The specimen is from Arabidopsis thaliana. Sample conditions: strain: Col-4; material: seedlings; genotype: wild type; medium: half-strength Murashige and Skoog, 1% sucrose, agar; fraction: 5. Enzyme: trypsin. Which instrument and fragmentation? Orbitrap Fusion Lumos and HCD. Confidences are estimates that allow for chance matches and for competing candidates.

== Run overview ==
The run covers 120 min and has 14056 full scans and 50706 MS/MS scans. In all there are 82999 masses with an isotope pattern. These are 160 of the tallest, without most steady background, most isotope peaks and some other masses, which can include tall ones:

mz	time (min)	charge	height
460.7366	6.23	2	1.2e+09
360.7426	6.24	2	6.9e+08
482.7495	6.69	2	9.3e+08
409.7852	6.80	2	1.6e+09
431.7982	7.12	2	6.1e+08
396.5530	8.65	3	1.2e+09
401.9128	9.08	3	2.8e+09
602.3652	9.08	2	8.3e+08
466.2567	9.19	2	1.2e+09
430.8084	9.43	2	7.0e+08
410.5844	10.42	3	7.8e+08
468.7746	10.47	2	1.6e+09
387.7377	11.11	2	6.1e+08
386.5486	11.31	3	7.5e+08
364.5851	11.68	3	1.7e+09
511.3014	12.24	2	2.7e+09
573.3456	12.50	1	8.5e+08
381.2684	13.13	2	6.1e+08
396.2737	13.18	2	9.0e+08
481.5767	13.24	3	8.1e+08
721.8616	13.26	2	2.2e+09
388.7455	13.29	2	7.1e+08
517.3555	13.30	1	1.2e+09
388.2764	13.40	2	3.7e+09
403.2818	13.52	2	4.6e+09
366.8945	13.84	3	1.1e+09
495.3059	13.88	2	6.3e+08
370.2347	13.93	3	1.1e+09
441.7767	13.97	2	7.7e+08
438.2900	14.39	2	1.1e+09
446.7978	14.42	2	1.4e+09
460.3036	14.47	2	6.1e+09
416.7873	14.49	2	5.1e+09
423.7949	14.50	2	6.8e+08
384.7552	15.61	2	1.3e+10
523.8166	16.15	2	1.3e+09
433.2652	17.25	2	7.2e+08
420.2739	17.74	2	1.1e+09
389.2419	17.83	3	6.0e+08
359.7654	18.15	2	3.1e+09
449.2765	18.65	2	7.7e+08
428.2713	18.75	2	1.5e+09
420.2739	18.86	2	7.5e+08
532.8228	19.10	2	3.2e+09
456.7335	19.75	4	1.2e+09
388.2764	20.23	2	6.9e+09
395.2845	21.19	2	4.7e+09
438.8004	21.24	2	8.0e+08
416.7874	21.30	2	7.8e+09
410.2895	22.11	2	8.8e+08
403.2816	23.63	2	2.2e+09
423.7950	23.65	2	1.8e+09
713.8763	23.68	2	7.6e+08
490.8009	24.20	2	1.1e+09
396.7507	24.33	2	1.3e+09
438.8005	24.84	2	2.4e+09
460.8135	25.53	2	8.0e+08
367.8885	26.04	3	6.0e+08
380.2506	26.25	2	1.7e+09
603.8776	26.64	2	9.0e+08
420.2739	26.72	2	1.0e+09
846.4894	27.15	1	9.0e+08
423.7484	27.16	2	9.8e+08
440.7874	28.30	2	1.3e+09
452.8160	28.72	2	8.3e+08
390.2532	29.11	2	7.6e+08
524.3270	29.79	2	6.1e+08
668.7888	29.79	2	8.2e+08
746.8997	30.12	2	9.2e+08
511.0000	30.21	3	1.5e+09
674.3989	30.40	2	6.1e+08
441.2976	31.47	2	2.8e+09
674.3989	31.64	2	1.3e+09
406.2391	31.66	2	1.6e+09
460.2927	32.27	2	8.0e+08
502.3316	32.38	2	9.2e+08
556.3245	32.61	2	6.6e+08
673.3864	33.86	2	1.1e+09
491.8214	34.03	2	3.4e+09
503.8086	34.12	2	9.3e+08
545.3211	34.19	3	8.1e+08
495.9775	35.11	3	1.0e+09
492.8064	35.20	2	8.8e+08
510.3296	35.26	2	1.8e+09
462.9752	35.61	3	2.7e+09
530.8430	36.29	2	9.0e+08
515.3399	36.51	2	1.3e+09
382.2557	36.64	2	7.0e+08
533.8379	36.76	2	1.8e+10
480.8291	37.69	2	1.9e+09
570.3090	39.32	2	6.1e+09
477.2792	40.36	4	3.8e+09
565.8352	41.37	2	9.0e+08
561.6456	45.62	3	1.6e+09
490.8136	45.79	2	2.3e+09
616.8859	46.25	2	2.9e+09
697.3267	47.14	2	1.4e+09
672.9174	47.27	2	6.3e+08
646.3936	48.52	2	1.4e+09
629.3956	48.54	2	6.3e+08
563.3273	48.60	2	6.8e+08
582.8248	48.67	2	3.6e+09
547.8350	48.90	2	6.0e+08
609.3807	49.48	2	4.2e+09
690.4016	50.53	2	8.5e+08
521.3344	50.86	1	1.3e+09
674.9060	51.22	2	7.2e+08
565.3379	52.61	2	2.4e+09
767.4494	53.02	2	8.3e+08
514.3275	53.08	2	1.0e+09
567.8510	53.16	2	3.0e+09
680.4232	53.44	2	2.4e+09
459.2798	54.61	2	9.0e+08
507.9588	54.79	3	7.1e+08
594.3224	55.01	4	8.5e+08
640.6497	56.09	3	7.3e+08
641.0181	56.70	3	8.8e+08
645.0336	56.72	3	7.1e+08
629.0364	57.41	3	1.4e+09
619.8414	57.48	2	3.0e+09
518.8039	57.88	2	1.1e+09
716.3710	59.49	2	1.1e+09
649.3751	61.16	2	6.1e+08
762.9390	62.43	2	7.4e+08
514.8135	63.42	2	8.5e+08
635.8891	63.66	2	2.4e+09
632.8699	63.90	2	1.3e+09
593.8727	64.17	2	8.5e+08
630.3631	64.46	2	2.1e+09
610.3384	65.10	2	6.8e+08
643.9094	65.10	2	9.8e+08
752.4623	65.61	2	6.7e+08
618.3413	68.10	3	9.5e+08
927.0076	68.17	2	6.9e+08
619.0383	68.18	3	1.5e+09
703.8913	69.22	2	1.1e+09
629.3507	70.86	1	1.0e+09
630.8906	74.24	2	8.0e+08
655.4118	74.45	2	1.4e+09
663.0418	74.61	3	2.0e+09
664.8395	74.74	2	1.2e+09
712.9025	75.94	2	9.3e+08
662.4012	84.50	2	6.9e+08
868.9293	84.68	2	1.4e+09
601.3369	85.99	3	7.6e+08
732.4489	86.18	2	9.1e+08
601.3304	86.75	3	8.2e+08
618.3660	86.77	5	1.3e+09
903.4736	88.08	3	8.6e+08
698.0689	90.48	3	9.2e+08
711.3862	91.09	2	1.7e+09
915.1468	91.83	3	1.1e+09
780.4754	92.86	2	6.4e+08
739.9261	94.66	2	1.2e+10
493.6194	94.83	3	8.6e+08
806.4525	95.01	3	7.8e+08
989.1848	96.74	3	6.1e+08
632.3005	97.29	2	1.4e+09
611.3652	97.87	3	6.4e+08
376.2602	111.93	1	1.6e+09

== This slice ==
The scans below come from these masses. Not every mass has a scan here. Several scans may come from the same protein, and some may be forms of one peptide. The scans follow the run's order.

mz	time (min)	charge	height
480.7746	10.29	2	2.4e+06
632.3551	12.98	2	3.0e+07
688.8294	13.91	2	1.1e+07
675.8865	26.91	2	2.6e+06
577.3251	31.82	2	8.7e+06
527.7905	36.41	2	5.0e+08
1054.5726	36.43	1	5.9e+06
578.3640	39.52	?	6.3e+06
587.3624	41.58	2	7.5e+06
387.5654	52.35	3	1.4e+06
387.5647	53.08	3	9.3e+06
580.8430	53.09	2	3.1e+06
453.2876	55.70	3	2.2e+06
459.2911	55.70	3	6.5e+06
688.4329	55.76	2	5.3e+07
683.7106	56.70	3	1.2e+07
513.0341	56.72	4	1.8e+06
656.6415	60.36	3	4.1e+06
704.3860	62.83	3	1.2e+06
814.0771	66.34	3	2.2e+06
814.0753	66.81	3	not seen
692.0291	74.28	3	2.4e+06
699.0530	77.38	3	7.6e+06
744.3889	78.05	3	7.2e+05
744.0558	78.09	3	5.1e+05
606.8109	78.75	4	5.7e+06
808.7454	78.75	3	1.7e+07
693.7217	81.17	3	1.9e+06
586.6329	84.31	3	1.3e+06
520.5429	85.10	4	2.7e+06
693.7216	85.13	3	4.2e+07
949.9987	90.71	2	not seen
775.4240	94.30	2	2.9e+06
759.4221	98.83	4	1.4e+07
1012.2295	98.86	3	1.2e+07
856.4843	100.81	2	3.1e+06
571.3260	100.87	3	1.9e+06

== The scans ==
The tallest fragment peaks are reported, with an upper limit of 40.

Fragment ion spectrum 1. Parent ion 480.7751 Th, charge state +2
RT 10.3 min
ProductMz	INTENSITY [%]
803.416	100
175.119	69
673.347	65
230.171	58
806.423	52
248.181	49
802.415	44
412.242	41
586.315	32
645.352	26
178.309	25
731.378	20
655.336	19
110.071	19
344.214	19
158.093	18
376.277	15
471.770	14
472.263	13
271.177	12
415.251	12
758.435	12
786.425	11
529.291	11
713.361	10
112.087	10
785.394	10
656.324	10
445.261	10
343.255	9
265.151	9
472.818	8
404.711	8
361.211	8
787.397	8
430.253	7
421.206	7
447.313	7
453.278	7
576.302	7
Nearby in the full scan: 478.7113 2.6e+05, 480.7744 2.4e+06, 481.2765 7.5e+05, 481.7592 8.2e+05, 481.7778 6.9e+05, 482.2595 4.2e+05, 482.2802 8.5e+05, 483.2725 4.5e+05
Assignments: {"y1+": 175.12, "b2+": 344.21, "b3+": 415.25, "b4+": 529.29, "b5+": 586.32, "b6+": 673.35, "b7+": 786.43, "y1-NH3+": 158.09, "y2-NH3+": 271.18, "b6-H2O+": 655.34, "b6-NH3+": 656.32, "a6+": 645.35, "a7+": 758.44, "precursor-H2O++": 471.77, "precursor-NH3++": 472.26, "Imm-R-NH3": 112.09, "tag ion": 230.17}
Putative peptide: (+229.16)-GGANGSIR
Match confidence: 0.65
Competing matches: (+229.16)-GGANGSLR (prob. 0.35)
Leucine and isoleucine cannot be told apart here.
Protein: Thylakoid lumenal 29 kDa protein, chloroplastic (TL29, P82281) (or a close relative)

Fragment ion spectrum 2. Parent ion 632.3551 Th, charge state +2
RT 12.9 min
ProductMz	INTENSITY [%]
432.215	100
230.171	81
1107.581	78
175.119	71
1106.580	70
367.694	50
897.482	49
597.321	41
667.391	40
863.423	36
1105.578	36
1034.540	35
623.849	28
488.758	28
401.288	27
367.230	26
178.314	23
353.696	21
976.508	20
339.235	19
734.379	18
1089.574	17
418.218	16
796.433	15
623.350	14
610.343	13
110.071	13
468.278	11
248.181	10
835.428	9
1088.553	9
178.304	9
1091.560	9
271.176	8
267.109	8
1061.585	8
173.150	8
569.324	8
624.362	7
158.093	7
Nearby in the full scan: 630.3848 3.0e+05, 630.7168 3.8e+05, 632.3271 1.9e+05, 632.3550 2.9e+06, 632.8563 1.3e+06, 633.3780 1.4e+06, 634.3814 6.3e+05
Assignments: {"y1+": 175.12, "y3+": 401.29, "y5+": 667.39, "y6+": 796.43, "y7+": 897.48, "b1+": 367.23, "b2+": 468.28, "b3+": 597.32, "b4+": 734.38, "b4++": 367.69, "b5+": 863.42, "b5++": 432.22, "b6+": 976.51, "b6++": 488.76, "y1-NH3+": 158.09, "y2-NH3+": 271.18, "a1+": 339.24, "a3+": 569.32, "a5+": 835.43, "precursor-H2O++": 623.35, "int(EH)": 267.11, "Imm-H": 110.07, "tag ion": 230.17}
Putative peptide: (+229.16)-HTEHELLR
Match confidence: 0.99
Protein: Glycine dehydrogenase (decarboxylating) 1, mitochondrial (GLDP1, Q94B78) (or a close relative)

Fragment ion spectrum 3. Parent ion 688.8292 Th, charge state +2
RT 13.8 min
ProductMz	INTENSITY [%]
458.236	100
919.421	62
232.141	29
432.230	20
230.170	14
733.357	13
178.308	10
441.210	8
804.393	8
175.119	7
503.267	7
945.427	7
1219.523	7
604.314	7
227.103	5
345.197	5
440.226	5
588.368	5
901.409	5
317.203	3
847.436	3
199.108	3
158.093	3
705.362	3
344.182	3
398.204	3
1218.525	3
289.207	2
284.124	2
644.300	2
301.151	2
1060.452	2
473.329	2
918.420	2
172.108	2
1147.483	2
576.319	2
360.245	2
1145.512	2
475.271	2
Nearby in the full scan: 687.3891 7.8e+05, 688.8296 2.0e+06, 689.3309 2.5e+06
Assignments: {"y1+": 175.12, "y2+": 232.14, "y4+": 458.24, "y6+": 644.30, "y9+": 945.43, "y10+": 1060.45, "b1+": 317.20, "b2+": 432.23, "b3+": 503.27, "b4+": 604.31, "b5+": 733.36, "b6+": 804.39, "b7+": 919.42, "b9+": 1145.51, "y1-NH3+": 158.09, "y4-H2O+": 440.23, "y4-NH3+": 441.21, "b7-H2O+": 901.41, "a1+": 289.21, "a3+": 475.27, "a4+": 576.32, "a5+": 705.36, "int(PE-CO)": 199.11, "int(PE)": 227.10, "int(ADP)": 284.12, "tag ion": 230.17}
Putative peptide: (+229.16)-SDATEADPEGR
Match confidence: 0.99
Protein: Thylakoid lumenal 29 kDa protein, chloroplastic (TL29, P82281)

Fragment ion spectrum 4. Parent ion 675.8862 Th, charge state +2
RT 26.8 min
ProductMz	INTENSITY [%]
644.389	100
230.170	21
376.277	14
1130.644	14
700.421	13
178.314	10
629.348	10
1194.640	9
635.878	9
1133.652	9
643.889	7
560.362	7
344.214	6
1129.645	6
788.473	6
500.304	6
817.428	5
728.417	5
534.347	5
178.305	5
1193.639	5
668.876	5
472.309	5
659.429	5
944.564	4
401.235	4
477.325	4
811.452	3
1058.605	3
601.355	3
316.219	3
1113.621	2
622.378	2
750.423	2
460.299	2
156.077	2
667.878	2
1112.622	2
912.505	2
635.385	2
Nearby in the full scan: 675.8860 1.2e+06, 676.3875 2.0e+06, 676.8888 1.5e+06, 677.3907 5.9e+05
Assignments: {"y1+": 376.28, "y3+": 534.35, "y5+": 750.42, "b5+": 601.36, "b7+": 817.43, "tag ion": 230.17}
Putative peptide: (+229.16)-GSGGLTDASK(+229.16)
Match confidence: 0.55
Competing matches: something else (prob. 0.45)
Protein: Glycine dehydrogenase (decarboxylating) 1, mitochondrial (GLDP1, Q94B78) (or a close relative), if the peptide is right

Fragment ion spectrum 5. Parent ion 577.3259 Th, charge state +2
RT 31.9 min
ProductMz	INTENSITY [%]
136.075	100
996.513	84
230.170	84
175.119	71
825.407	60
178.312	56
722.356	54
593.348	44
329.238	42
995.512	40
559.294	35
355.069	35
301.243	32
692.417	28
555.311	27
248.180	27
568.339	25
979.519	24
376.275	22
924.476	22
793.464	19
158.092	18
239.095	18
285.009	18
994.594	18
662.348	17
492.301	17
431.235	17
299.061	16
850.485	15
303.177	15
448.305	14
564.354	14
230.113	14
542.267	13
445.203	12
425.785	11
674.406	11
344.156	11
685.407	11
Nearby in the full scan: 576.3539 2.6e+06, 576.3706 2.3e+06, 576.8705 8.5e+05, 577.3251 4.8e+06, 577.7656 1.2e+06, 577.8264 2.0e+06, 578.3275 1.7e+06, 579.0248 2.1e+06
Assignments: {"y1+": 175.12, "y6+": 662.35, "y7+": 825.41, "b1+": 329.24, "b2+": 492.30, "b3+": 593.35, "b4+": 692.42, "b5+": 793.46, "b6+": 850.49, "b7+": 979.52, "y1-NH3+": 158.09, "y3-NH3+": 344.16, "y4-NH3+": 445.20, "b4-H2O+": 674.41, "a1+": 301.24, "Imm-Y": 136.08, "tag ion": 230.17}
Putative peptide: (+229.16)-VYTVTGER
Match confidence: 0.99
Protein: Syntaxin-132 (SYP132, Q8VZU2)

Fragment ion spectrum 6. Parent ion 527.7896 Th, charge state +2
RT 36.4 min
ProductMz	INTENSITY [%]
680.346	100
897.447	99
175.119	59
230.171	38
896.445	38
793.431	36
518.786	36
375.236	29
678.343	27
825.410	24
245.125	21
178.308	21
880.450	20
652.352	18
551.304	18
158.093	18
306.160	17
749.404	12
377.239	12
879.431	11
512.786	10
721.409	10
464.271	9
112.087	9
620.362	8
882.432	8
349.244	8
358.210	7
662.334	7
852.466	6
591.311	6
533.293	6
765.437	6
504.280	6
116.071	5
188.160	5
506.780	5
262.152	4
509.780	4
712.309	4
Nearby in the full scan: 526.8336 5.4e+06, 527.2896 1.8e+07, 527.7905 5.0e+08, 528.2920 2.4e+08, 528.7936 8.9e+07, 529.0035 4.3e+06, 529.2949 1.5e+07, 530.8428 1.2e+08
Assignments: {"y1+": 175.12, "y2+": 262.15, "y3+": 375.24, "y4+": 504.28, "y5+": 591.31, "y6+": 678.34, "b1+": 377.24, "b2+": 464.27, "b3+": 551.30, "b4+": 680.35, "b5+": 793.43, "y1-NH3+": 158.09, "y2-NH3+": 245.13, "y3-NH3+": 358.21, "b3-H2O+": 533.29, "b4-H2O+": 662.33, "a1+": 349.24, "a4+": 652.35, "a5+": 765.44, "precursor-H2O++": 518.79, "Imm-R-NH3": 112.09, "tag ion": 230.17}
Putative peptide: (+229.16)-FSSELSR
Match confidence: 0.99
Protein: Thylakoid lumenal 29 kDa protein, chloroplastic (TL29, P82281)

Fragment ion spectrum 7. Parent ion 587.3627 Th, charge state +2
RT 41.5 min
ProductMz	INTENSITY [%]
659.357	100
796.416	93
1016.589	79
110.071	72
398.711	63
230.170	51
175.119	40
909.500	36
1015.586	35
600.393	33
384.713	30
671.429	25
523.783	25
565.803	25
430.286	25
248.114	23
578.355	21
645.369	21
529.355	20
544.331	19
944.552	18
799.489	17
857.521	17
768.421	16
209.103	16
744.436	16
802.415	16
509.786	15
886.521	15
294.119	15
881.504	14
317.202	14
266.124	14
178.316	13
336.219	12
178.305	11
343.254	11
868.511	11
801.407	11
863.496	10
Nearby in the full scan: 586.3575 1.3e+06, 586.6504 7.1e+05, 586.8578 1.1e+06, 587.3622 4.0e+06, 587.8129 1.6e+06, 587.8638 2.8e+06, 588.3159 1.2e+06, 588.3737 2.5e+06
Assignments: {"y1+": 175.12, "y6+": 645.37, "y7+": 744.44, "y8+": 857.52, "b1+": 317.20, "b2+": 430.29, "b3+": 529.36, "b4+": 600.39, "b5+": 671.43, "b6+": 799.49, "b7+": 886.52, "b7-H2O+": 868.51, "precursor-H2O++": 578.36, "tag ion": 230.17}
Putative peptide: (+229.16)-SLVAAQSLR
Match confidence: 0.99
Protein: Histone-lysine N-methyltransferase ASHR2 (ASHR2, Q9ZUM9)

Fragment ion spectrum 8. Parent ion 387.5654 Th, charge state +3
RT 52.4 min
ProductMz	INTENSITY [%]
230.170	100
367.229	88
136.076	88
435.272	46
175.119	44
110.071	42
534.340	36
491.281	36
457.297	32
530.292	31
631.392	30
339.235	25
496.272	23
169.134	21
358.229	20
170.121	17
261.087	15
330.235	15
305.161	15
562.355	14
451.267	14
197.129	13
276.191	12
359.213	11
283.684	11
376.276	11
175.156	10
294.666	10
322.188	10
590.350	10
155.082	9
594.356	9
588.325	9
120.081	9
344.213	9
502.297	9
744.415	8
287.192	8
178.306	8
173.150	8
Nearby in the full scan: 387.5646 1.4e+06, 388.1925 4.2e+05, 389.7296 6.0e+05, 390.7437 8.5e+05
Assignments: {"y1+": 175.12, "y2+": 322.19, "y3+": 435.27, "y4+": 534.34, "y5+": 631.39, "b1+": 367.23, "b2+": 530.29, "y2-NH3+": 305.16, "a1+": 339.24, "a2+": 502.30, "int(PV-CO)": 169.13, "int(PV)": 197.13, "Imm-H": 110.07, "Imm-F": 120.08, "Imm-Y": 136.08, "tag ion": 230.17}
Putative peptide: (+229.16)-HYPVLFR
Match confidence: 0.99
Protein: Glycine dehydrogenase (decarboxylating) 1, mitochondrial (GLDP1, Q94B78) (or a close relative)

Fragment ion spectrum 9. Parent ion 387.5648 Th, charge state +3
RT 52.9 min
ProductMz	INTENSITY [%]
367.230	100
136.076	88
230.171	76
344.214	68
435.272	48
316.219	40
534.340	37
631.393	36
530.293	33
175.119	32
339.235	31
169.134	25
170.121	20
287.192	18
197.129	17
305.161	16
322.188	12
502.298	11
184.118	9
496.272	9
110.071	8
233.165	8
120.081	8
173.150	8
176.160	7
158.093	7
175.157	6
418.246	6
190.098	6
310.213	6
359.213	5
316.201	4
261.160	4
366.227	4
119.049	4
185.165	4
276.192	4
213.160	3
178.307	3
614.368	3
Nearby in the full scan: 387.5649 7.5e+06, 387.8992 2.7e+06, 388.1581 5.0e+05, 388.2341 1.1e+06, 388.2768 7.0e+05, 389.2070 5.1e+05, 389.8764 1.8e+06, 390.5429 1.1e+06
The same precursor as scan 8. Shared peaks include scan 8's b1+, b2+, y1+, y2+, y3+, y4+ and y5+.
Assignments: {"y1+": 175.12, "y2+": 322.19, "y3+": 435.27, "y4+": 534.34, "y5+": 631.39, "y5++": 316.20, "b1+": 367.23, "b1++": 184.12, "b2+": 530.29, "y1-NH3+": 158.09, "y2-NH3+": 305.16, "y3-NH3+": 418.25, "y5-NH3+": 614.37, "a1+": 339.24, "a2+": 502.30, "int(PV-CO)": 169.13, "int(VL-CO)": 185.17, "int(PV)": 197.13, "int(VL)": 213.16, "int(LF-CO)": 233.17, "int(LF)": 261.16, "int(PVL)": 310.21, "Imm-H": 110.07, "Imm-F": 120.08, "Imm-Y": 136.08, "tag ion": 230.17}
Putative peptide: (+229.16)-HYPVLFR
Match confidence: 0.99
Protein: Glycine dehydrogenase (decarboxylating) 1, mitochondrial (GLDP1, Q94B78) (or a close relative)

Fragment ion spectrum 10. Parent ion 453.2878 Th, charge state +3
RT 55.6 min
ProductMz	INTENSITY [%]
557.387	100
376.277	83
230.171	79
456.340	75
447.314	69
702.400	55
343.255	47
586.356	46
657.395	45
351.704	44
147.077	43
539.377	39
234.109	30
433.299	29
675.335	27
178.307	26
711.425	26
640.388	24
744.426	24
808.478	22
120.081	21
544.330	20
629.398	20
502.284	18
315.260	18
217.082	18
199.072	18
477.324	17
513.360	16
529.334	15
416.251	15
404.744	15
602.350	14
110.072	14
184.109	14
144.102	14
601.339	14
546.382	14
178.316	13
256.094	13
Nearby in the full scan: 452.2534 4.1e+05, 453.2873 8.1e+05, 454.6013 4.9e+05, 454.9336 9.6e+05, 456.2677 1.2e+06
Assignments: {"y1+": 376.28, "y2+": 447.31, "y3+": 544.33, "y5+": 702.40, "y5++": 351.70, "b1+": 343.26, "b2+": 456.34, "b3+": 557.39, "b3-H2O+": 539.38, "a1+": 315.26, "int(TD(-18.01))": 199.07, "int(GTD(-18.01))": 256.09, "tag ion": 230.17}
Putative peptide: (+229.16)-IITVGTD(-18.01)AK(+229.16)
Match confidence: 0.85
Competing matches: something else (prob. 0.15)
Protein: Glycine dehydrogenase (decarboxylating) 1, mitochondrial (GLDP1, Q94B78)

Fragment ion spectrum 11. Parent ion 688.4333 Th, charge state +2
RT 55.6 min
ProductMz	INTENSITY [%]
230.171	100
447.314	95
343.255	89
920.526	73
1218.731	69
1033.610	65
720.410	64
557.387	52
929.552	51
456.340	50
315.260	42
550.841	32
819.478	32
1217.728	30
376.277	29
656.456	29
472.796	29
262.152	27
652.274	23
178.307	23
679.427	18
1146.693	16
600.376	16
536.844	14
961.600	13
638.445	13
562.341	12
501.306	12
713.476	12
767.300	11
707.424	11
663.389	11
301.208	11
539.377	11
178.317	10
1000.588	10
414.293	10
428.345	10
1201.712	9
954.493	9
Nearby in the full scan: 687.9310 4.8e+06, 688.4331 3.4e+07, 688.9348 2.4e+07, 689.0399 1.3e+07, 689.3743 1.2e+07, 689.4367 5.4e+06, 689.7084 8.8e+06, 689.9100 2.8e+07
Against scan 10, the neutral mass is about 18.01 Da heavier. Shared peaks include scan 10's b1+, b2+, b3+, y1+ and y2+. Shifted by that mass: that scan's y3+ to 562.34, y5+ to 720.41.
Assignments: {"y1+": 376.28, "y2+": 447.31, "y3+": 562.34, "y4+": 663.39, "y5+": 720.41, "y6+": 819.48, "y7+": 920.53, "y8+": 1033.61, "b1+": 343.26, "b2+": 456.34, "b3+": 557.39, "b4+": 656.46, "b5+": 713.48, "b7+": 929.55, "b8+": 1000.59, "b3-H2O+": 539.38, "b4-H2O+": 638.45, "a1+": 315.26, "a2+": 428.35, "precursor-H2O++": 679.43, "tag ion": 230.17}
Putative peptide: (+229.16)-IITVGTDAK(+229.16)
Match confidence: 0.99
Protein: Glycine dehydrogenase (decarboxylating) 1, mitochondrial (GLDP1, Q94B78)

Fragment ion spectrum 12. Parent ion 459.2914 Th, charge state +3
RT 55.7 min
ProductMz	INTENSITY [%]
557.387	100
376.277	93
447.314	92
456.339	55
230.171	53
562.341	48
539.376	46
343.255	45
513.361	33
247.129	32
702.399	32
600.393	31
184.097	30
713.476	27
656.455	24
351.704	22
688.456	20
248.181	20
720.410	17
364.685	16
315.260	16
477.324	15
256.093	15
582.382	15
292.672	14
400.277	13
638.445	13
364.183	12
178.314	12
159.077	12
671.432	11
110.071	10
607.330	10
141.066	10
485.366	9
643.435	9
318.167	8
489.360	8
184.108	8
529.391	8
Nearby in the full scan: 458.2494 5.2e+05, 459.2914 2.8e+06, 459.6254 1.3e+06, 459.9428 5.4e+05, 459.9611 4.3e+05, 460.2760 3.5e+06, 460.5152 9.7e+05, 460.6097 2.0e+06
The same neutral mass as scan 11, in a different charge state and at about the same time. The peaks in common include scan 11's b2+, b3+, b4+, b5+, y1+, y2+, y3+ and y5+.
Assignments: {"y1+": 376.28, "y2+": 447.31, "y3+": 562.34, "y5+": 720.41, "b1+": 343.26, "b2+": 456.34, "b3+": 557.39, "b4+": 656.46, "b5+": 713.48, "y5-H2O+": 702.40, "y5-H2O++": 351.70, "b3-H2O+": 539.38, "b4-H2O+": 638.45, "a1+": 315.26, "a3+": 529.39, "int(GT-H2O)": 141.07, "int(GT)": 159.08, "tag ion": 230.17}
Putative peptide: (+229.16)-IITVGTDAK(+229.16)
Match confidence: 0.99
Protein: Glycine dehydrogenase (decarboxylating) 1, mitochondrial (GLDP1, Q94B78)

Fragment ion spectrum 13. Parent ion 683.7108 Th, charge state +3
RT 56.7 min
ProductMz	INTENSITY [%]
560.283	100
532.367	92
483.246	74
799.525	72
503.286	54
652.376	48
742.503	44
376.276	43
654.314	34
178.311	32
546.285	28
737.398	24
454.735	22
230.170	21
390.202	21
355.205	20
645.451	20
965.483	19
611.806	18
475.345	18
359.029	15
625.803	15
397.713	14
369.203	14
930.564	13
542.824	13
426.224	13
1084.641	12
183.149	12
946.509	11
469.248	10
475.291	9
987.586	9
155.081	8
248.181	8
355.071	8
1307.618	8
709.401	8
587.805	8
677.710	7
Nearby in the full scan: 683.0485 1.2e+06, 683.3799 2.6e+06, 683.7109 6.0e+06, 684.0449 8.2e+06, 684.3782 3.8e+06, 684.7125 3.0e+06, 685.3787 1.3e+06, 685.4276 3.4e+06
Assignments: {"y1+": 376.28, "y2+": 475.35, "y3+": 532.37, "y4+": 645.45, "y5+": 742.50, "y6+": 799.53, "y7+": 930.56, "y8+": 987.59, "y9+": 1084.64, "y9++": 542.82, "b1+": 390.20, "b2+": 503.29, "b4+": 737.40, "b4++": 369.20, "b5++": 397.71, "b6++": 426.22, "b7++": 454.74, "b8+": 965.48, "b8++": 483.25, "b10++": 560.28, "b11++": 625.80, "b12+": 1307.62, "b12++": 654.31, "a2+": 475.29, "a4+": 709.40, "precursor-H2O+++": 677.71, "int(GP)": 155.08, "tag ion": 230.17}
Putative peptide: (+229.16)-C(+57.02)IPHGGGGPGMGPIGVK(+229.16)
Match confidence: 0.99
Protein: Glycine dehydrogenase (decarboxylating) 1, mitochondrial (GLDP1, Q94B78) (or a close relative)

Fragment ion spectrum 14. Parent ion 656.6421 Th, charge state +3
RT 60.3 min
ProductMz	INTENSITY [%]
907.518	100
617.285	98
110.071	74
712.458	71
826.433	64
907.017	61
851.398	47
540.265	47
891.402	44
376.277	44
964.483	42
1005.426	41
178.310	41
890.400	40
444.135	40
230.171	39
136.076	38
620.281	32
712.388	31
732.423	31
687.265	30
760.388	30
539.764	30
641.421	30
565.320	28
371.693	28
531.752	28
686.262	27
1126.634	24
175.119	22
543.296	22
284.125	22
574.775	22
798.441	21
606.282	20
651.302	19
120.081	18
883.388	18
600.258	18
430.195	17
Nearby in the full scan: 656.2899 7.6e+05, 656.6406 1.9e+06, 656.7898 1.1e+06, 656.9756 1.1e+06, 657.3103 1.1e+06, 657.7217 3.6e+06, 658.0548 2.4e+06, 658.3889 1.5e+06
Assignments: {"y1+": 175.12, "y5+": 617.29, "y7+": 890.40, "y8+": 1005.43, "b3+": 565.32, "b4+": 712.39, "b5+": 826.43, "b7++": 539.76, "y5-NH3+": 600.26, "a5+": 798.44, "Imm-H": 110.07, "Imm-F": 120.08, "tag ion": 230.17, "y7+ isotope": 891.40}
Putative peptide: (+229.16)-TSFFNHDC(+57.02)LPNAC(+57.02)R
Match confidence: 0.99
Protein: Histone-lysine N-methyltransferase ASHR2 (ASHR2, Q9ZUM9)

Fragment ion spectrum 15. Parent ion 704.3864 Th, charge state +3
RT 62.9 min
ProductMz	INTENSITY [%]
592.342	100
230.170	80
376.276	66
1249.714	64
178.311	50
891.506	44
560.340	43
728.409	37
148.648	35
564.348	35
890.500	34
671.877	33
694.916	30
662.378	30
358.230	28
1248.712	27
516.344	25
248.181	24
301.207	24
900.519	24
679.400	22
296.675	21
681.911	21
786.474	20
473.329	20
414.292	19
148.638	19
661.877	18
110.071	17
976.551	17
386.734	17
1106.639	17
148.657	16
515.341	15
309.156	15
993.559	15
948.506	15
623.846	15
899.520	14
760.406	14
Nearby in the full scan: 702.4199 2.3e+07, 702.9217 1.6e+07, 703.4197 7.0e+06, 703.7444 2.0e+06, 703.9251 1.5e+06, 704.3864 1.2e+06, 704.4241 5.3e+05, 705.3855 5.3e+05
Assignments: {"y1+": 376.28, "y3+": 679.40, "y11++": 760.41, "b2+": 358.23, "b4+": 592.34, "b4++": 296.68, "b10++": 623.85, "y2-H2O+": 560.34, "y3-NH3+": 662.38, "y6-CH4SO+": 948.51, "y11-CH4SO++": 728.41, "a4+": 564.35, "Imm-H": 110.07, "tag ion": 230.17}
Putative peptide: (+229.16)-GAPHPPSLLM(+15.99)ADTW(+15.99)K(+229.16)
Match confidence: 0.40
Competing matches: something else (prob. 0.60)
Protein: Glycine dehydrogenase (decarboxylating) 1, mitochondrial (GLDP1, Q94B78) (or a close relative), if the peptide is right

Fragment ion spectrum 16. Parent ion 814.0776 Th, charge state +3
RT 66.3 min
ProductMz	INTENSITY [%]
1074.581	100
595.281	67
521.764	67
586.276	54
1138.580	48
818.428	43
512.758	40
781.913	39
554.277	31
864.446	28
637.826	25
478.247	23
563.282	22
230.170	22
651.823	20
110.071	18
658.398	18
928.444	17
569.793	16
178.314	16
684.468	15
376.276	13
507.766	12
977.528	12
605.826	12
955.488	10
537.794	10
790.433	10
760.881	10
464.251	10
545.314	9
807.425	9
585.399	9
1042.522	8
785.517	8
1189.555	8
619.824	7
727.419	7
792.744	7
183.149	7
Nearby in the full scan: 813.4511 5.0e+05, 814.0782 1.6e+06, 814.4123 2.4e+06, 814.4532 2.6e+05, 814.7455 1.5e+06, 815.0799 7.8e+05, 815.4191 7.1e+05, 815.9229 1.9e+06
Assignments: {"y1+": 376.28, "y6+": 928.44, "y8+": 1138.58, "y8++": 569.79, "b3+": 545.31, "b4+": 658.40, "b5+": 818.43, "b6+": 955.49, "b6++": 478.25, "b7+": 1042.52, "b7++": 521.76, "b8+": 1189.56, "b8++": 595.28, "b9++": 651.82, "y5-CH4SO+": 807.43, "y6-CH4SO+": 864.45, "y7-CH4SO+": 977.53, "y8-CH4SO+": 1074.58, "y8-CH4SO++": 537.79, "b7-H2O++": 512.76, "b8-H2O++": 586.28, "a5+": 790.43, "precursor-CH4SO+++": 792.74, "Imm-H": 110.07, "tag ion": 230.17}
Putative peptide: (+229.16)-DLSLC(+57.02)HSM(+15.99)IPLGSC(+57.02)TM(+15.99)K(+229.16)
Match confidence: 0.99
Protein: Glycine dehydrogenase (decarboxylating) 1, mitochondrial (GLDP1, Q94B78) (or a close relative)

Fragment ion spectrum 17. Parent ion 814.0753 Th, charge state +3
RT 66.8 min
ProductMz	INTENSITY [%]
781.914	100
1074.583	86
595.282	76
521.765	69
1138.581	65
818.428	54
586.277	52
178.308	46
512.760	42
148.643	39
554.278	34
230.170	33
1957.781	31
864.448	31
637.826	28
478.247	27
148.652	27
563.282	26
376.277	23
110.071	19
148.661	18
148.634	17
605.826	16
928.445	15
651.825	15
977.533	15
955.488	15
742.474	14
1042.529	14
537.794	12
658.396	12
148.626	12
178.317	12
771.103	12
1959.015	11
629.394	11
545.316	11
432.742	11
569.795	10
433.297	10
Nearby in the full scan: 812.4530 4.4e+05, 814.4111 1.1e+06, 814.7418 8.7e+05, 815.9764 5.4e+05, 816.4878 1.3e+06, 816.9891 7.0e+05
The same precursor as scan 16. The peaks in common include that scan's b7+, b7++, b8++, b9++, y1+, y6+, y8+ and y8++.
Assignments: {"y1+": 376.28, "y6+": 928.45, "y8+": 1138.58, "y8++": 569.80, "b3+": 545.32, "b4+": 658.40, "b5+": 818.43, "b6+": 955.49, "b6++": 478.25, "b7+": 1042.53, "b7++": 521.77, "b8++": 595.28, "b9++": 651.83, "y6-CH4SO+": 864.45, "y7-CH4SO+": 977.53, "y8-CH4SO+": 1074.58, "y8-CH4SO++": 537.79, "b7-H2O++": 512.76, "b8-H2O++": 586.28, "Imm-H": 110.07, "tag ion": 230.17}
Putative peptide: (+229.16)-DLSLC(+57.02)HSM(+15.99)IPLGSC(+57.02)TM(+15.99)K(+229.16)
Match confidence: 0.99
Protein: Glycine dehydrogenase (decarboxylating) 1, mitochondrial (GLDP1, Q94B78) (or a close relative)

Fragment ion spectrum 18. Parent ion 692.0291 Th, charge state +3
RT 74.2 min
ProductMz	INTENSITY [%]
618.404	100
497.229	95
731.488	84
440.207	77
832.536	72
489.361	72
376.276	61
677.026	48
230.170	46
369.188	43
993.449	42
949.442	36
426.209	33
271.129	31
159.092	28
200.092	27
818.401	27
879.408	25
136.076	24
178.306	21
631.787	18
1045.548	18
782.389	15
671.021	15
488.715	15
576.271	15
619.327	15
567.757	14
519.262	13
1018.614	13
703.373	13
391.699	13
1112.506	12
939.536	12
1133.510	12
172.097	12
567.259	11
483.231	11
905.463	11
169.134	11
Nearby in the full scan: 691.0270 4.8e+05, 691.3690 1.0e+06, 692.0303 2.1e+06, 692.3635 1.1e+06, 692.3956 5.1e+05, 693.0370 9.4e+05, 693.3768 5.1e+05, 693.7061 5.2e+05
Assignments: none made
Putative peptide: not identified

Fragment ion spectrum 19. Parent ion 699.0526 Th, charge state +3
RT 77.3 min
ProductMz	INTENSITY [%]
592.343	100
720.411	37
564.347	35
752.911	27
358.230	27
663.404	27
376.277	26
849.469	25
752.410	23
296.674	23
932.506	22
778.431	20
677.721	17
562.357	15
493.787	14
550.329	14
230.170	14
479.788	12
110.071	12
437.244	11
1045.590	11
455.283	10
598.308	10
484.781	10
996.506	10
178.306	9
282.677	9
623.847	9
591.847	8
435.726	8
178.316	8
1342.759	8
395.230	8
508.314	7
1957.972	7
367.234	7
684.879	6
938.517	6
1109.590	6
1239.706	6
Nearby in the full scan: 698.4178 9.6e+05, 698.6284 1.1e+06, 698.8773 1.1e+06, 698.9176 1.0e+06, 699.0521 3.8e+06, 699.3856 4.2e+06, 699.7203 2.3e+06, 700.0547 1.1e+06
Assignments: {"y1+": 376.28, "y2+": 562.36, "y3+": 663.40, "y4+": 778.43, "y5+": 849.47, "y6+": 996.51, "y7+": 1109.59, "y11++": 752.41, "b2+": 358.23, "b3+": 455.28, "b4+": 592.34, "b4++": 296.67, "b7++": 437.24, "b8++": 493.79, "b9++": 550.33, "b10++": 623.85, "y6-CH4SO+": 932.51, "y7-CH4SO+": 1045.59, "y10-CH4SO+": 1342.76, "y11-CH4SO++": 720.41, "b8-H2O++": 484.78, "a4+": 564.35, "precursor-CH4SO+++": 677.72, "int(PPSL)": 395.23, "int(PPSLL)": 508.31, "Imm-H": 110.07, "tag ion": 230.17, "y11++ isotope": 752.91}
Putative peptide: (+229.16)-GAPHPPSLLM(+15.99)ADTWK(+229.16)
Match confidence: 0.99
Protein: Glycine dehydrogenase (decarboxylating) 1, mitochondrial (GLDP1, Q94B78) (or a close relative)

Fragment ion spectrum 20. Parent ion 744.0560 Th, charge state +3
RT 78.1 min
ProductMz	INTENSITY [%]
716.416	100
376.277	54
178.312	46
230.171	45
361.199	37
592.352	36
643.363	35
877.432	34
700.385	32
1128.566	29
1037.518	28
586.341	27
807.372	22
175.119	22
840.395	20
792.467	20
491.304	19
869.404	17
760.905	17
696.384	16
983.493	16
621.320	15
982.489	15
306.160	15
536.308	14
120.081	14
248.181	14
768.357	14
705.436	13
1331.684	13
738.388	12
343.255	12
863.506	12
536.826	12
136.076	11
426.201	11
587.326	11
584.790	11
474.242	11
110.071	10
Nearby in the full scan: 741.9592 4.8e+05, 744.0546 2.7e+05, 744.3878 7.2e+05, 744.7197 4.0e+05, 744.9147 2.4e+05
Assignments: {"y1+": 376.28, "y2+": 491.30, "y3+": 592.35, "y4+": 705.44, "y5+": 792.47, "y6+": 863.51, "b4+": 621.32, "b5+": 768.36, "b6+": 869.40, "b7+": 982.49, "Imm-Y": 136.08, "tag ion": 230.17, "b7+ isotope": 983.49}
Putative peptide: (+229.16)-GGNYM(+15.99)TLQGEAASLTDK(+229.16)
Match confidence: 0.99
Protein: Zinc-binding dehydrogenase, putative (Q8LBA4)

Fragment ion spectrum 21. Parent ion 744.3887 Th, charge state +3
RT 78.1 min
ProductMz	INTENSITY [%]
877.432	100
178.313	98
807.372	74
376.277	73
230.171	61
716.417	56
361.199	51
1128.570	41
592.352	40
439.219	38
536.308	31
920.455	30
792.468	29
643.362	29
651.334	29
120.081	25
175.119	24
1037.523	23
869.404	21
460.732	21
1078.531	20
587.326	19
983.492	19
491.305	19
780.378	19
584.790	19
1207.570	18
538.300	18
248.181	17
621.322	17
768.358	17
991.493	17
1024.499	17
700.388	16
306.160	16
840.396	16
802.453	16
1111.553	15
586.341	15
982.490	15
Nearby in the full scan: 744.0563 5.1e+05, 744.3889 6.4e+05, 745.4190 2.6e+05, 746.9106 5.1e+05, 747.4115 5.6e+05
Assignments: {"y1+": 376.28, "y2+": 491.31, "y3+": 592.35, "y5+": 792.47, "b4+": 621.32, "b5+": 768.36, "b6+": 869.40, "b7+": 982.49, "tag ion": 230.17, "b7+ isotope": 983.49}
Putative peptide: (+229.16)-GGNYM(+15.99)TLQGEAASLTDK(+229.16) picked at isotope +1
Match confidence: 0.99
Protein: Zinc-binding dehydrogenase, putative (Q8LBA4)

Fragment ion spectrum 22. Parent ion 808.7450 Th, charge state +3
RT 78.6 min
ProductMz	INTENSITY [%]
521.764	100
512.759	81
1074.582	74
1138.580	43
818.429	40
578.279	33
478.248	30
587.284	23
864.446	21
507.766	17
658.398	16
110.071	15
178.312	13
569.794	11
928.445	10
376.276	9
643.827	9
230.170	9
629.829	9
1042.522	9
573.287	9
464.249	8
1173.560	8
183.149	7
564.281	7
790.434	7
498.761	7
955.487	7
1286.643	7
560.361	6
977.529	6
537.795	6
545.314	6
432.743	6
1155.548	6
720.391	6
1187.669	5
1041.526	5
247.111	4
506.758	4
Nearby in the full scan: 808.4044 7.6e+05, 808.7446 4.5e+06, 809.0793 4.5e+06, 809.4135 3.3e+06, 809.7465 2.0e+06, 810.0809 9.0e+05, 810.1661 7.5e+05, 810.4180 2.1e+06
Relative to scan 17, the neutral mass is about 15.99 Da lighter. Shared peaks include that scan's b6+, b6++, b7+, b7++, y1+, y6+, y8+ and y8++. Moved by the same mass, divided by the ion's charge: that scan's b8++ to 587.28, b9++ to 643.83.
Assignments: {"y1+": 376.28, "y6+": 928.45, "y7+": 1041.53, "y8+": 1138.58, "y8++": 569.79, "b3+": 545.31, "b4+": 658.40, "b5+": 818.43, "b6+": 955.49, "b6++": 478.25, "b7+": 1042.52, "b7++": 521.76, "b8+": 1173.56, "b8++": 587.28, "b9+": 1286.64, "b9++": 643.83, "y3-CH4SO+": 560.36, "y4-CH4SO+": 720.39, "y6-CH4SO+": 864.45, "y7-CH4SO+": 977.53, "y8-CH4SO+": 1074.58, "y8-CH4SO++": 537.80, "y9-CH4SO+": 1187.67, "b7-H2O++": 512.76, "b8-H2O+": 1155.55, "b8-H2O++": 578.28, "a5+": 790.43, "Imm-H": 110.07, "tag ion": 230.17}
Putative peptide: (+229.16)-DLSLC(+57.02)HSMIPLGSC(+57.02)TM(+15.99)K(+229.16)
Match confidence: 0.99
Protein: Glycine dehydrogenase (decarboxylating) 1, mitochondrial (GLDP1, Q94B78) (or a close relative)

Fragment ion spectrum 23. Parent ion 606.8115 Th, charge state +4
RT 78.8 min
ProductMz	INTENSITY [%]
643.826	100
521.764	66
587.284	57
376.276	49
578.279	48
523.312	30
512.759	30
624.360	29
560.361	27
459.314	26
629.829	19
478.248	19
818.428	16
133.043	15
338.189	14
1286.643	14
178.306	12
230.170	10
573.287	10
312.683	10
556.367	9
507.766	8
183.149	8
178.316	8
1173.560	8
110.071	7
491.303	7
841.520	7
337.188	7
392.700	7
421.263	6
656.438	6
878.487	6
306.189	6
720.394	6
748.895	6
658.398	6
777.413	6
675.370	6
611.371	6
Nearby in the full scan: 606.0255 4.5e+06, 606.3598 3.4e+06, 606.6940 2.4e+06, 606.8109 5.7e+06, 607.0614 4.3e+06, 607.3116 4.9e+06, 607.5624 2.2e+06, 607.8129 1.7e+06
Same neutral mass as scan 22, in a different charge state and at about the same time. The peaks in common include scan 22's b5+, b6++, b7++, b8+, b8++, b9+, b9++ and y1+.
Assignments: {"y1+": 376.28, "y2+": 523.31, "y3+": 624.36, "y3++": 312.68, "y4++": 392.70, "b4+": 658.40, "b5+": 818.43, "b6++": 478.25, "b7++": 521.76, "b8+": 1173.56, "b8++": 587.28, "b9+": 1286.64, "b9++": 643.83, "b11++": 748.90, "b12++": 777.41, "y2-CH4SO+": 459.31, "y3-CH4SO+": 560.36, "y4-CH4SO+": 720.39, "b7-H2O++": 512.76, "b8-H2O++": 578.28, "Imm-H": 110.07, "Imm-C(cam)": 133.04, "tag ion": 230.17}
Putative peptide: (+229.16)-DLSLC(+57.02)HSMIPLGSC(+57.02)TM(+15.99)K(+229.16)
Match confidence: 0.99
Protein: Glycine dehydrogenase (decarboxylating) 1, mitochondrial (GLDP1, Q94B78) (or a close relative)

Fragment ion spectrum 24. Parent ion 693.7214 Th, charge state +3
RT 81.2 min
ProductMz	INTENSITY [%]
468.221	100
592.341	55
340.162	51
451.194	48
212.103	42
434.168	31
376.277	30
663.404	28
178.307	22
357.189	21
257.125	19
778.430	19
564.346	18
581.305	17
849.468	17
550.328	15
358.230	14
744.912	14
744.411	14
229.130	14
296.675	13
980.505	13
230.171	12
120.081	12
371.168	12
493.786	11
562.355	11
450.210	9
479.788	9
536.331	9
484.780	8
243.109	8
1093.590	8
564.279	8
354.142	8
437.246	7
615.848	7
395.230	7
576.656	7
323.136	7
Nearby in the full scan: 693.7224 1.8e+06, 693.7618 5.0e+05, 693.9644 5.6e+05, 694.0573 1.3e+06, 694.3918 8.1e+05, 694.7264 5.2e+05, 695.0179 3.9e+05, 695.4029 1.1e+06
Against scan 19, this peptide measures about 15.99 Da lighter. Shared peaks include that scan's b7++, b8++, b9++, y1+, y2+, y3+, y4+ and y5+. Moved by the same mass, divided by the ion's charge: that scan's b10++ to 615.85, y6+ to 980.51, y7+ to 1093.59, y11++ to 744.41.
Assignments: {"y1+": 376.28, "y2+": 562.36, "y3+": 663.40, "y4+": 778.43, "y5+": 849.47, "y6+": 980.51, "y7+": 1093.59, "y11++": 744.41, "b2+": 358.23, "b4+": 592.34, "b4++": 296.68, "b7++": 437.25, "b8++": 493.79, "b9++": 550.33, "b10++": 615.85, "b8-H2O++": 484.78, "a4+": 564.35, "int(PPSL)": 395.23, "tag ion": 230.17, "y11++ isotope": 744.91}
Putative peptide: (+229.16)-GAPHPPSLLMADTWK(+229.16)
Match confidence: 0.99
Protein: Glycine dehydrogenase (decarboxylating) 1, mitochondrial (GLDP1, Q94B78) (or a close relative)

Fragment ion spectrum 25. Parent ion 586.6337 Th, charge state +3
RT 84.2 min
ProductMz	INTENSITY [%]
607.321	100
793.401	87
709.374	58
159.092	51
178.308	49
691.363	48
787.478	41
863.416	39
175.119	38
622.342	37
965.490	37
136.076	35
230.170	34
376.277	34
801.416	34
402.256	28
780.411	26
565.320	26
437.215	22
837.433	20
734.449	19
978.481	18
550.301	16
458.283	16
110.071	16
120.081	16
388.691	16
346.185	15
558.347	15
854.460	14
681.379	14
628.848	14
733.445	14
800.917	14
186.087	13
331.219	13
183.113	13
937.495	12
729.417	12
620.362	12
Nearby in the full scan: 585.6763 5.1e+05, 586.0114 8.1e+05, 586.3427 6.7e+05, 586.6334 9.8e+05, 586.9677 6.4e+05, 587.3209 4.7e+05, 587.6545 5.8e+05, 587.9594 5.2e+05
Assignments: {"y1+": 175.12, "y3+": 437.22, "y4+": 550.30, "y5+": 607.32, "y6+": 793.40, "y8+": 978.48, "b1+": 331.22, "b2+": 402.26, "b3+": 565.32, "b4+": 622.34, "b5+": 709.37, "b6+": 780.41, "b7+": 837.43, "b8+": 965.49, "y6-NH3++": 388.69, "b5-H2O+": 691.36, "a5+": 681.38, "a8+": 937.50, "int(GQ)": 186.09, "Imm-F": 120.08, "Imm-Y": 136.08, "Imm-W": 159.09, "tag ion": 230.17}
Putative peptide: (+229.16)-TAYGSAGQWGLFDR
Match confidence: 0.99
Protein: Thylakoid lumenal 29 kDa protein, chloroplastic (TL29, P82281)

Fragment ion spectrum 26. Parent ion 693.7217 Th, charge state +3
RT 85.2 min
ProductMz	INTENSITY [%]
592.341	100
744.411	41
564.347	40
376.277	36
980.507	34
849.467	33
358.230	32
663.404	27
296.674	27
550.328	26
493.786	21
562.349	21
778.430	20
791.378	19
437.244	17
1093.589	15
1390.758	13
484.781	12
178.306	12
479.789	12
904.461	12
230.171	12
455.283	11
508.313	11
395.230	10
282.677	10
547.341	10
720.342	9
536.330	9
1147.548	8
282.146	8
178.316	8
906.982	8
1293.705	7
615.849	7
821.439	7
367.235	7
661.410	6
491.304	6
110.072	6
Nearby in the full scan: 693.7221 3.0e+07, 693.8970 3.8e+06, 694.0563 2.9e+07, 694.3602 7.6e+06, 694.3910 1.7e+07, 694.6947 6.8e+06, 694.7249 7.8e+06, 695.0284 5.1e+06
The same precursor as scan 24, but 4 min later. The peaks in common include that scan's b10++, y1+, y3+, y4+, y5+, y6+, y7+ and y11++.
Assignments: {"y1+": 376.28, "y3+": 663.40, "y4+": 778.43, "y5+": 849.47, "y6+": 980.51, "y7+": 1093.59, "y9+": 1293.71, "y10+": 1390.76, "y11++": 744.41, "b2+": 358.23, "b3+": 455.28, "b4+": 592.34, "b4++": 296.67, "b7++": 437.24, "b8++": 493.79, "b9++": 550.33, "b10++": 615.85, "b8-H2O++": 484.78, "a4+": 564.35, "int(PPS)": 282.15, "int(PPSL)": 395.23, "int(PPSLL)": 508.31, "Imm-H": 110.07, "tag ion": 230.17}
Putative peptide: (+229.16)-GAPHPPSLLMADTWK(+229.16)
Match confidence: 0.99
Protein: Glycine dehydrogenase (decarboxylating) 1, mitochondrial (GLDP1, Q94B78) (or a close relative)

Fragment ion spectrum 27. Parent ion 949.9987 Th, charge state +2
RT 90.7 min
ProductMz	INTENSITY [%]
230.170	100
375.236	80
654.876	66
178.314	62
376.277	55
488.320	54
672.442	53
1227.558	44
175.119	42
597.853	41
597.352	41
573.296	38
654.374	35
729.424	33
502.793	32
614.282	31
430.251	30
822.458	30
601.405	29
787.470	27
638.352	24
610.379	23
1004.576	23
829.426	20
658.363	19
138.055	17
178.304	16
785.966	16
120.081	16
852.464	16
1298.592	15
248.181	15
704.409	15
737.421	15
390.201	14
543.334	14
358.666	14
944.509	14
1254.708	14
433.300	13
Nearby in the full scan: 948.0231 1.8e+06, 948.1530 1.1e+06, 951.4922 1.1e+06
Assignments: {"y1+": 175.12, "y3+": 375.24, "y4+": 488.32, "y5+": 601.41, "y6+": 672.44, "y7+": 787.47, "b2+": 430.25, "b3+": 543.33, "b4+": 658.36, "b8+": 1227.56, "b8++": 614.28, "b9+": 1298.59, "b6-NH3+": 944.51, "Imm-F": 120.08, "tag ion": 230.17}
Putative peptide: (+229.16)-AELDRFC(+47.98)DALISIR
Match confidence: 0.90
Protein: Glycine dehydrogenase (decarboxylating) 1, mitochondrial (GLDP1, Q94B78) (or a close relative)

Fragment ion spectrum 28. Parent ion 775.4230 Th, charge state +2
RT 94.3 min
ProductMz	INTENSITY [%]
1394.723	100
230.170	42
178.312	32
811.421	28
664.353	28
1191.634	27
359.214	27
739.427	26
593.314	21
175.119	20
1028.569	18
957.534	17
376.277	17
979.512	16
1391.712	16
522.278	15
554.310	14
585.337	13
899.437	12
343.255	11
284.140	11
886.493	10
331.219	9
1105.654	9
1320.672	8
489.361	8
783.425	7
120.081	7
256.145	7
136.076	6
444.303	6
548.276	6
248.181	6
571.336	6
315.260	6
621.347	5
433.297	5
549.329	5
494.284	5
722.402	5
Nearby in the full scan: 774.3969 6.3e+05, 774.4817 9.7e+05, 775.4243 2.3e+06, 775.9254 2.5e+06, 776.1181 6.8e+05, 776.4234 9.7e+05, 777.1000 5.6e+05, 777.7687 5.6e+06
Assignments: {"y1+": 175.12, "y4+": 571.34, "y6+": 739.43, "y7+": 886.49, "y8+": 957.53, "y9+": 1028.57, "y10+": 1191.63, "b1+": 359.21, "b2+": 522.28, "b3+": 593.31, "b4+": 664.35, "b5+": 811.42, "b7+": 979.51, "y4-NH3+": 554.31, "y6-NH3+": 722.40, "a1+": 331.22, "a2+": 494.28, "a5+": 783.43, "int(PW-CO)": 256.15, "int(PW)": 284.14, "Imm-F": 120.08, "Imm-Y": 136.08, "tag ion": 230.17}
Putative peptide: (+229.16)-EYAAFPAPWLR
Match confidence: 0.99
Protein: Glycine dehydrogenase (decarboxylating) 1, mitochondrial (GLDP1, Q94B78) (or a close relative)

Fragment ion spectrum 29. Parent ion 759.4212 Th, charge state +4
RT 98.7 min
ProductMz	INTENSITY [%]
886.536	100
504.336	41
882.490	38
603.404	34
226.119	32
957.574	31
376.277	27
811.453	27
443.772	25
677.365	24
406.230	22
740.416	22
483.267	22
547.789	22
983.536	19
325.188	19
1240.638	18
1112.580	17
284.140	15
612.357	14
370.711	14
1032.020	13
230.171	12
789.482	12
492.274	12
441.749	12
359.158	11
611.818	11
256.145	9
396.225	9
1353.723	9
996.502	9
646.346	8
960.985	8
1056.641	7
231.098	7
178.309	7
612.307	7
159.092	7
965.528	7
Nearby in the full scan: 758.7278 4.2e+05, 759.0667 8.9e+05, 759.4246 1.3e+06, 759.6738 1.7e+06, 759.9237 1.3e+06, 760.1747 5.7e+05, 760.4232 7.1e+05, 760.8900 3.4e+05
Assignments: {"y1+": 376.28, "y2+": 504.34, "y3+": 603.40, "y4+": 789.48, "y5+": 886.54, "y5++": 443.77, "y6+": 957.57, "y7+": 1056.64, "b4+": 612.36, "b5+": 740.42, "b6+": 811.45, "b7+": 882.49, "b8+": 983.54, "b9+": 1112.58, "b10+": 1240.64, "b11+": 1353.72, "b8-H2O+": 965.53, "int(PQ)": 226.12, "int(TE)": 231.10, "int(PW-CO)": 256.15, "int(PW)": 284.14, "int(PQV)": 325.19, "int(TEQ)": 359.16, "int(PQVA)": 396.23, "Imm-W": 159.09, "tag ion": 230.17}
Putative peptide: (+229.16)-LGPDQAATEQLLATDPQVAPWVQK(+229.16)
Match confidence: 0.99
Protein: Thylakoid lumenal 29 kDa protein, chloroplastic (TL29, P82281)

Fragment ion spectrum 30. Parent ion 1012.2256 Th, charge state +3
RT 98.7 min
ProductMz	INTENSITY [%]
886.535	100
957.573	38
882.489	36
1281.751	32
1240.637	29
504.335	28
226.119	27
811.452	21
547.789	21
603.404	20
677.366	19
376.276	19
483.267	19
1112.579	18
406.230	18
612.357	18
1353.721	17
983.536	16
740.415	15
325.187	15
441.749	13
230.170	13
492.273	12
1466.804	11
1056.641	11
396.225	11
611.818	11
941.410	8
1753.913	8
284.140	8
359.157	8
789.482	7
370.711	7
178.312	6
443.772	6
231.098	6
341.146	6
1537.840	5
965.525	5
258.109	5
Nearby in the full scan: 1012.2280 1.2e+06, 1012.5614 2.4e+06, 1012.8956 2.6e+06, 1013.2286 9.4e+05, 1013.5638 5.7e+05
The same neutral mass as scan 29, in a different charge state and at about the same time. Recurring here: that scan's y1+, y2+, y3+, y4+, y5+, y5++, y6+ and y7+.
Assignments: {"y1+": 376.28, "y2+": 504.34, "y3+": 603.40, "y4+": 789.48, "y5+": 886.54, "y5++": 443.77, "y6+": 957.57, "y7+": 1056.64, "y9+": 1281.75, "b4+": 612.36, "b5+": 740.42, "b6+": 811.45, "b7+": 882.49, "b8+": 983.54, "b9+": 1112.58, "b10+": 1240.64, "b11+": 1353.72, "b12+": 1466.80, "b13+": 1537.84, "b15+": 1753.91, "b8-H2O+": 965.53, "int(PQ)": 226.12, "int(TE)": 231.10, "int(EQ)": 258.11, "int(PW)": 284.14, "int(PQV)": 325.19, "int(PDQ)": 341.15, "int(TEQ)": 359.16, "int(PQVA)": 396.23, "tag ion": 230.17}
Putative peptide: (+229.16)-LGPDQAATEQLLATDPQVAPWVQK(+229.16)
Match confidence: 0.99
Protein: Thylakoid lumenal 29 kDa protein, chloroplastic (TL29, P82281)

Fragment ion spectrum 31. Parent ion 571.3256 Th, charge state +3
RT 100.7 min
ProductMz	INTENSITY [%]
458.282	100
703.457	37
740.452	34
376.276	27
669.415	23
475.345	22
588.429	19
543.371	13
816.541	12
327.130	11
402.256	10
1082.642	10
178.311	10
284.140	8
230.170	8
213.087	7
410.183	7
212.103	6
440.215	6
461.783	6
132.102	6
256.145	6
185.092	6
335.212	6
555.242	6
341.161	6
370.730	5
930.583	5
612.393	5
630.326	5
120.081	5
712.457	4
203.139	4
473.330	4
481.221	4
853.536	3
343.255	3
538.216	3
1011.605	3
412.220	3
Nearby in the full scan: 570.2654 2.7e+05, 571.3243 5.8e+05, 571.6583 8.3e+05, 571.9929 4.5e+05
Assignments: {"y1+": 132.10, "y2+": 203.14, "y6+": 630.33, "b2+": 402.26, "b4+": 612.39, "b5+": 669.42, "b6+": 740.45, "b7+": 853.54, "b9+": 1011.61, "b10+": 1082.64, "a6+": 712.46, "int(PWG)": 341.16, "tag ion": 230.17}
Putative peptide: (+229.16)-TAPLGAISAAPWGSAL
Match confidence: 0.99
Protein: Glycine dehydrogenase (decarboxylating) 1, mitochondrial (GLDP1, Q94B78)

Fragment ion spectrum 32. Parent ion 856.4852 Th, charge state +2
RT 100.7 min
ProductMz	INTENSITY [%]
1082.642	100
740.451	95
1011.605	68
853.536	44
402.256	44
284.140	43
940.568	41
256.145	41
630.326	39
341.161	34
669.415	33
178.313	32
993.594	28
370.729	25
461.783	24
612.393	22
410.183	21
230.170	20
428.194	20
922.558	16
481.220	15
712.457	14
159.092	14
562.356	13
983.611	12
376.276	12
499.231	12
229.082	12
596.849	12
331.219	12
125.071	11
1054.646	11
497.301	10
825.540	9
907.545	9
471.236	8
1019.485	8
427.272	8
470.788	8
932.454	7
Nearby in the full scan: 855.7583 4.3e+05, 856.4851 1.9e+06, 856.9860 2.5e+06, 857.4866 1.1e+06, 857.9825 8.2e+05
Same neutral mass as scan 31, in a different charge state and at about the same time. The peaks in common include scan 31's b2+, b4+, b5+, b6+, b7+, b9+, b10+ and y6+.
Assignments: {"y6+": 630.33, "b1+": 331.22, "b2+": 402.26, "b4+": 612.39, "b5+": 669.42, "b6+": 740.45, "b7+": 853.54, "b8+": 940.57, "b9+": 1011.61, "b10+": 1082.64, "b8-H2O+": 922.56, "b9-H2O+": 993.59, "a6+": 712.46, "a7+": 825.54, "a9+": 983.61, "a10+": 1054.65, "int(PW-CO)": 256.15, "int(PW)": 284.14, "int(PWG)": 341.16, "int(PWGS)": 428.19, "int(PWGSA)": 499.23, "Imm-W": 159.09, "tag ion": 230.17}
Putative peptide: (+229.16)-TAPLGAISAAPWGSAL
Match confidence: 0.99
Protein: Glycine dehydrogenase (decarboxylating) 1, mitochondrial (GLDP1, Q94B78)

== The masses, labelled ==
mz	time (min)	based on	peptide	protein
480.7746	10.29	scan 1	(+229.16)-GGANGSIR (I or L uncertain)	TL29 (or a close relative)
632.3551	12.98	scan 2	(+229.16)-HTEHELLR	GLDP1 (or a close relative)
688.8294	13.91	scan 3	(+229.16)-SDATEADPEGR	TL29
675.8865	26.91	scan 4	(+229.16)-GSGGLTDASK(+229.16) (uncertain)	GLDP1 (or a close relative), if the peptide is right
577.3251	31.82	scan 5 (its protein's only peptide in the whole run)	(+229.16)-VYTVTGER	SYP132 (rests on one peptide)
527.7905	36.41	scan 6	(+229.16)-FSSELSR	TL29
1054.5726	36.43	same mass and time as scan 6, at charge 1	(+229.16)-FSSELSR	TL29
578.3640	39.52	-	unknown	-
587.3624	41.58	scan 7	(+229.16)-SLVAAQSLR	ASHR2
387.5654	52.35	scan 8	(+229.16)-HYPVLFR	GLDP1 (or a close relative)
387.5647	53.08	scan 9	(+229.16)-HYPVLFR	GLDP1 (or a close relative)
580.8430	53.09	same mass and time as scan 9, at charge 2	(+229.16)-HYPVLFR	GLDP1 (or a close relative)
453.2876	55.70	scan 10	(+229.16)-IITVGTD(-18.01)AK(+229.16)	GLDP1
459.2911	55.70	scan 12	(+229.16)-IITVGTDAK(+229.16)	GLDP1
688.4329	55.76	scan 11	(+229.16)-IITVGTDAK(+229.16)	GLDP1
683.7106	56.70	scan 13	(+229.16)-C(+57.02)IPHGGGGPGMGPIGVK(+229.16)	GLDP1 (or a close relative)
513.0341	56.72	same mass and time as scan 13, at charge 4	(+229.16)-C(+57.02)IPHGGGGPGMGPIGVK(+229.16)	GLDP1 (or a close relative)
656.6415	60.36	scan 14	(+229.16)-TSFFNHDC(+57.02)LPNAC(+57.02)R	ASHR2
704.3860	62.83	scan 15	(+229.16)-GAPHPPSLLM(+15.99)ADTW(+15.99)K(+229.16) (only a guess)	GLDP1 (or a close relative), if the peptide is right
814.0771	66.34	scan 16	(+229.16)-DLSLC(+57.02)HSM(+15.99)IPLGSC(+57.02)TM(+15.99)K(+229.16)	GLDP1 (or a close relative)
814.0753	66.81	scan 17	(+229.16)-DLSLC(+57.02)HSM(+15.99)IPLGSC(+57.02)TM(+15.99)K(+229.16)	GLDP1 (or a close relative)
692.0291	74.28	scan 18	unknown	-
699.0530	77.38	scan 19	(+229.16)-GAPHPPSLLM(+15.99)ADTWK(+229.16)	GLDP1 (or a close relative)
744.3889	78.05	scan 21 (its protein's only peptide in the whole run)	(+229.16)-GGNYM(+15.99)TLQGEAASLTDK(+229.16) picked at isotope +1	Zinc-binding dehydrogenase, putative (Q8LBA4) (rests on one peptide)
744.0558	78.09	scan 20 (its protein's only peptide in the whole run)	(+229.16)-GGNYM(+15.99)TLQGEAASLTDK(+229.16)	Zinc-binding dehydrogenase, putative (Q8LBA4) (rests on one peptide)
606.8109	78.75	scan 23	(+229.16)-DLSLC(+57.02)HSMIPLGSC(+57.02)TM(+15.99)K(+229.16)	GLDP1 (or a close relative)
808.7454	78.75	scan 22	(+229.16)-DLSLC(+57.02)HSMIPLGSC(+57.02)TM(+15.99)K(+229.16)	GLDP1 (or a close relative)
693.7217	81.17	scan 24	(+229.16)-GAPHPPSLLMADTWK(+229.16)	GLDP1 (or a close relative)
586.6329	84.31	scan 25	(+229.16)-TAYGSAGQWGLFDR	TL29
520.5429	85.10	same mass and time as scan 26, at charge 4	(+229.16)-GAPHPPSLLMADTWK(+229.16)	GLDP1 (or a close relative)
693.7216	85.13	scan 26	(+229.16)-GAPHPPSLLMADTWK(+229.16)	GLDP1 (or a close relative)
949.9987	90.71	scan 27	(+229.16)-AELDRFC(+47.98)DALISIR	GLDP1 (or a close relative)
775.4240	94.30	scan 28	(+229.16)-EYAAFPAPWLR	GLDP1 (or a close relative)
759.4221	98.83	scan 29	(+229.16)-LGPDQAATEQLLATDPQVAPWVQK(+229.16)	TL29
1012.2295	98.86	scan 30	(+229.16)-LGPDQAATEQLLATDPQVAPWVQK(+229.16)	TL29
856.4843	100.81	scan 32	(+229.16)-TAPLGAISAAPWGSAL	GLDP1
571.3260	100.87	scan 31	(+229.16)-TAPLGAISAAPWGSAL	GLDP1

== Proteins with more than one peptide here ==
- Scans 1, 3, 6, 25, 29 and 30: 5 peptides of Thylakoid lumenal 29 kDa protein, chloroplastic (TL29, P82281). These scans cover residues 134-148, 215-228, 233-243 and 276-299 of its 349 residues. 1 of the peptides could also come from a close relative.
- Scans 2, 8, 9, 10, 11, 12, 13, 16, 17, 19, 22, 23, 24, 26, 27, 28, 31 and 32: 9 peptides of Glycine dehydrogenase (decarboxylating) 1, mitochondrial (GLDP1, Q94B78). These scans cover residues 549-556, 565-581, 685-693, 777-793, 817-832, 870-876, 937-950, 970-984 and 990-1000 of its 1037 residues. 7 of the peptides could also come from a close relative. Scans 4 and 15 may belong here too.
- Scans 7 and 14: 2 peptides of Histone-lysine N-methyltransferase ASHR2 (ASHR2, Q9ZUM9). These scans cover residues 24-32 and 224-237 of its 398 residues.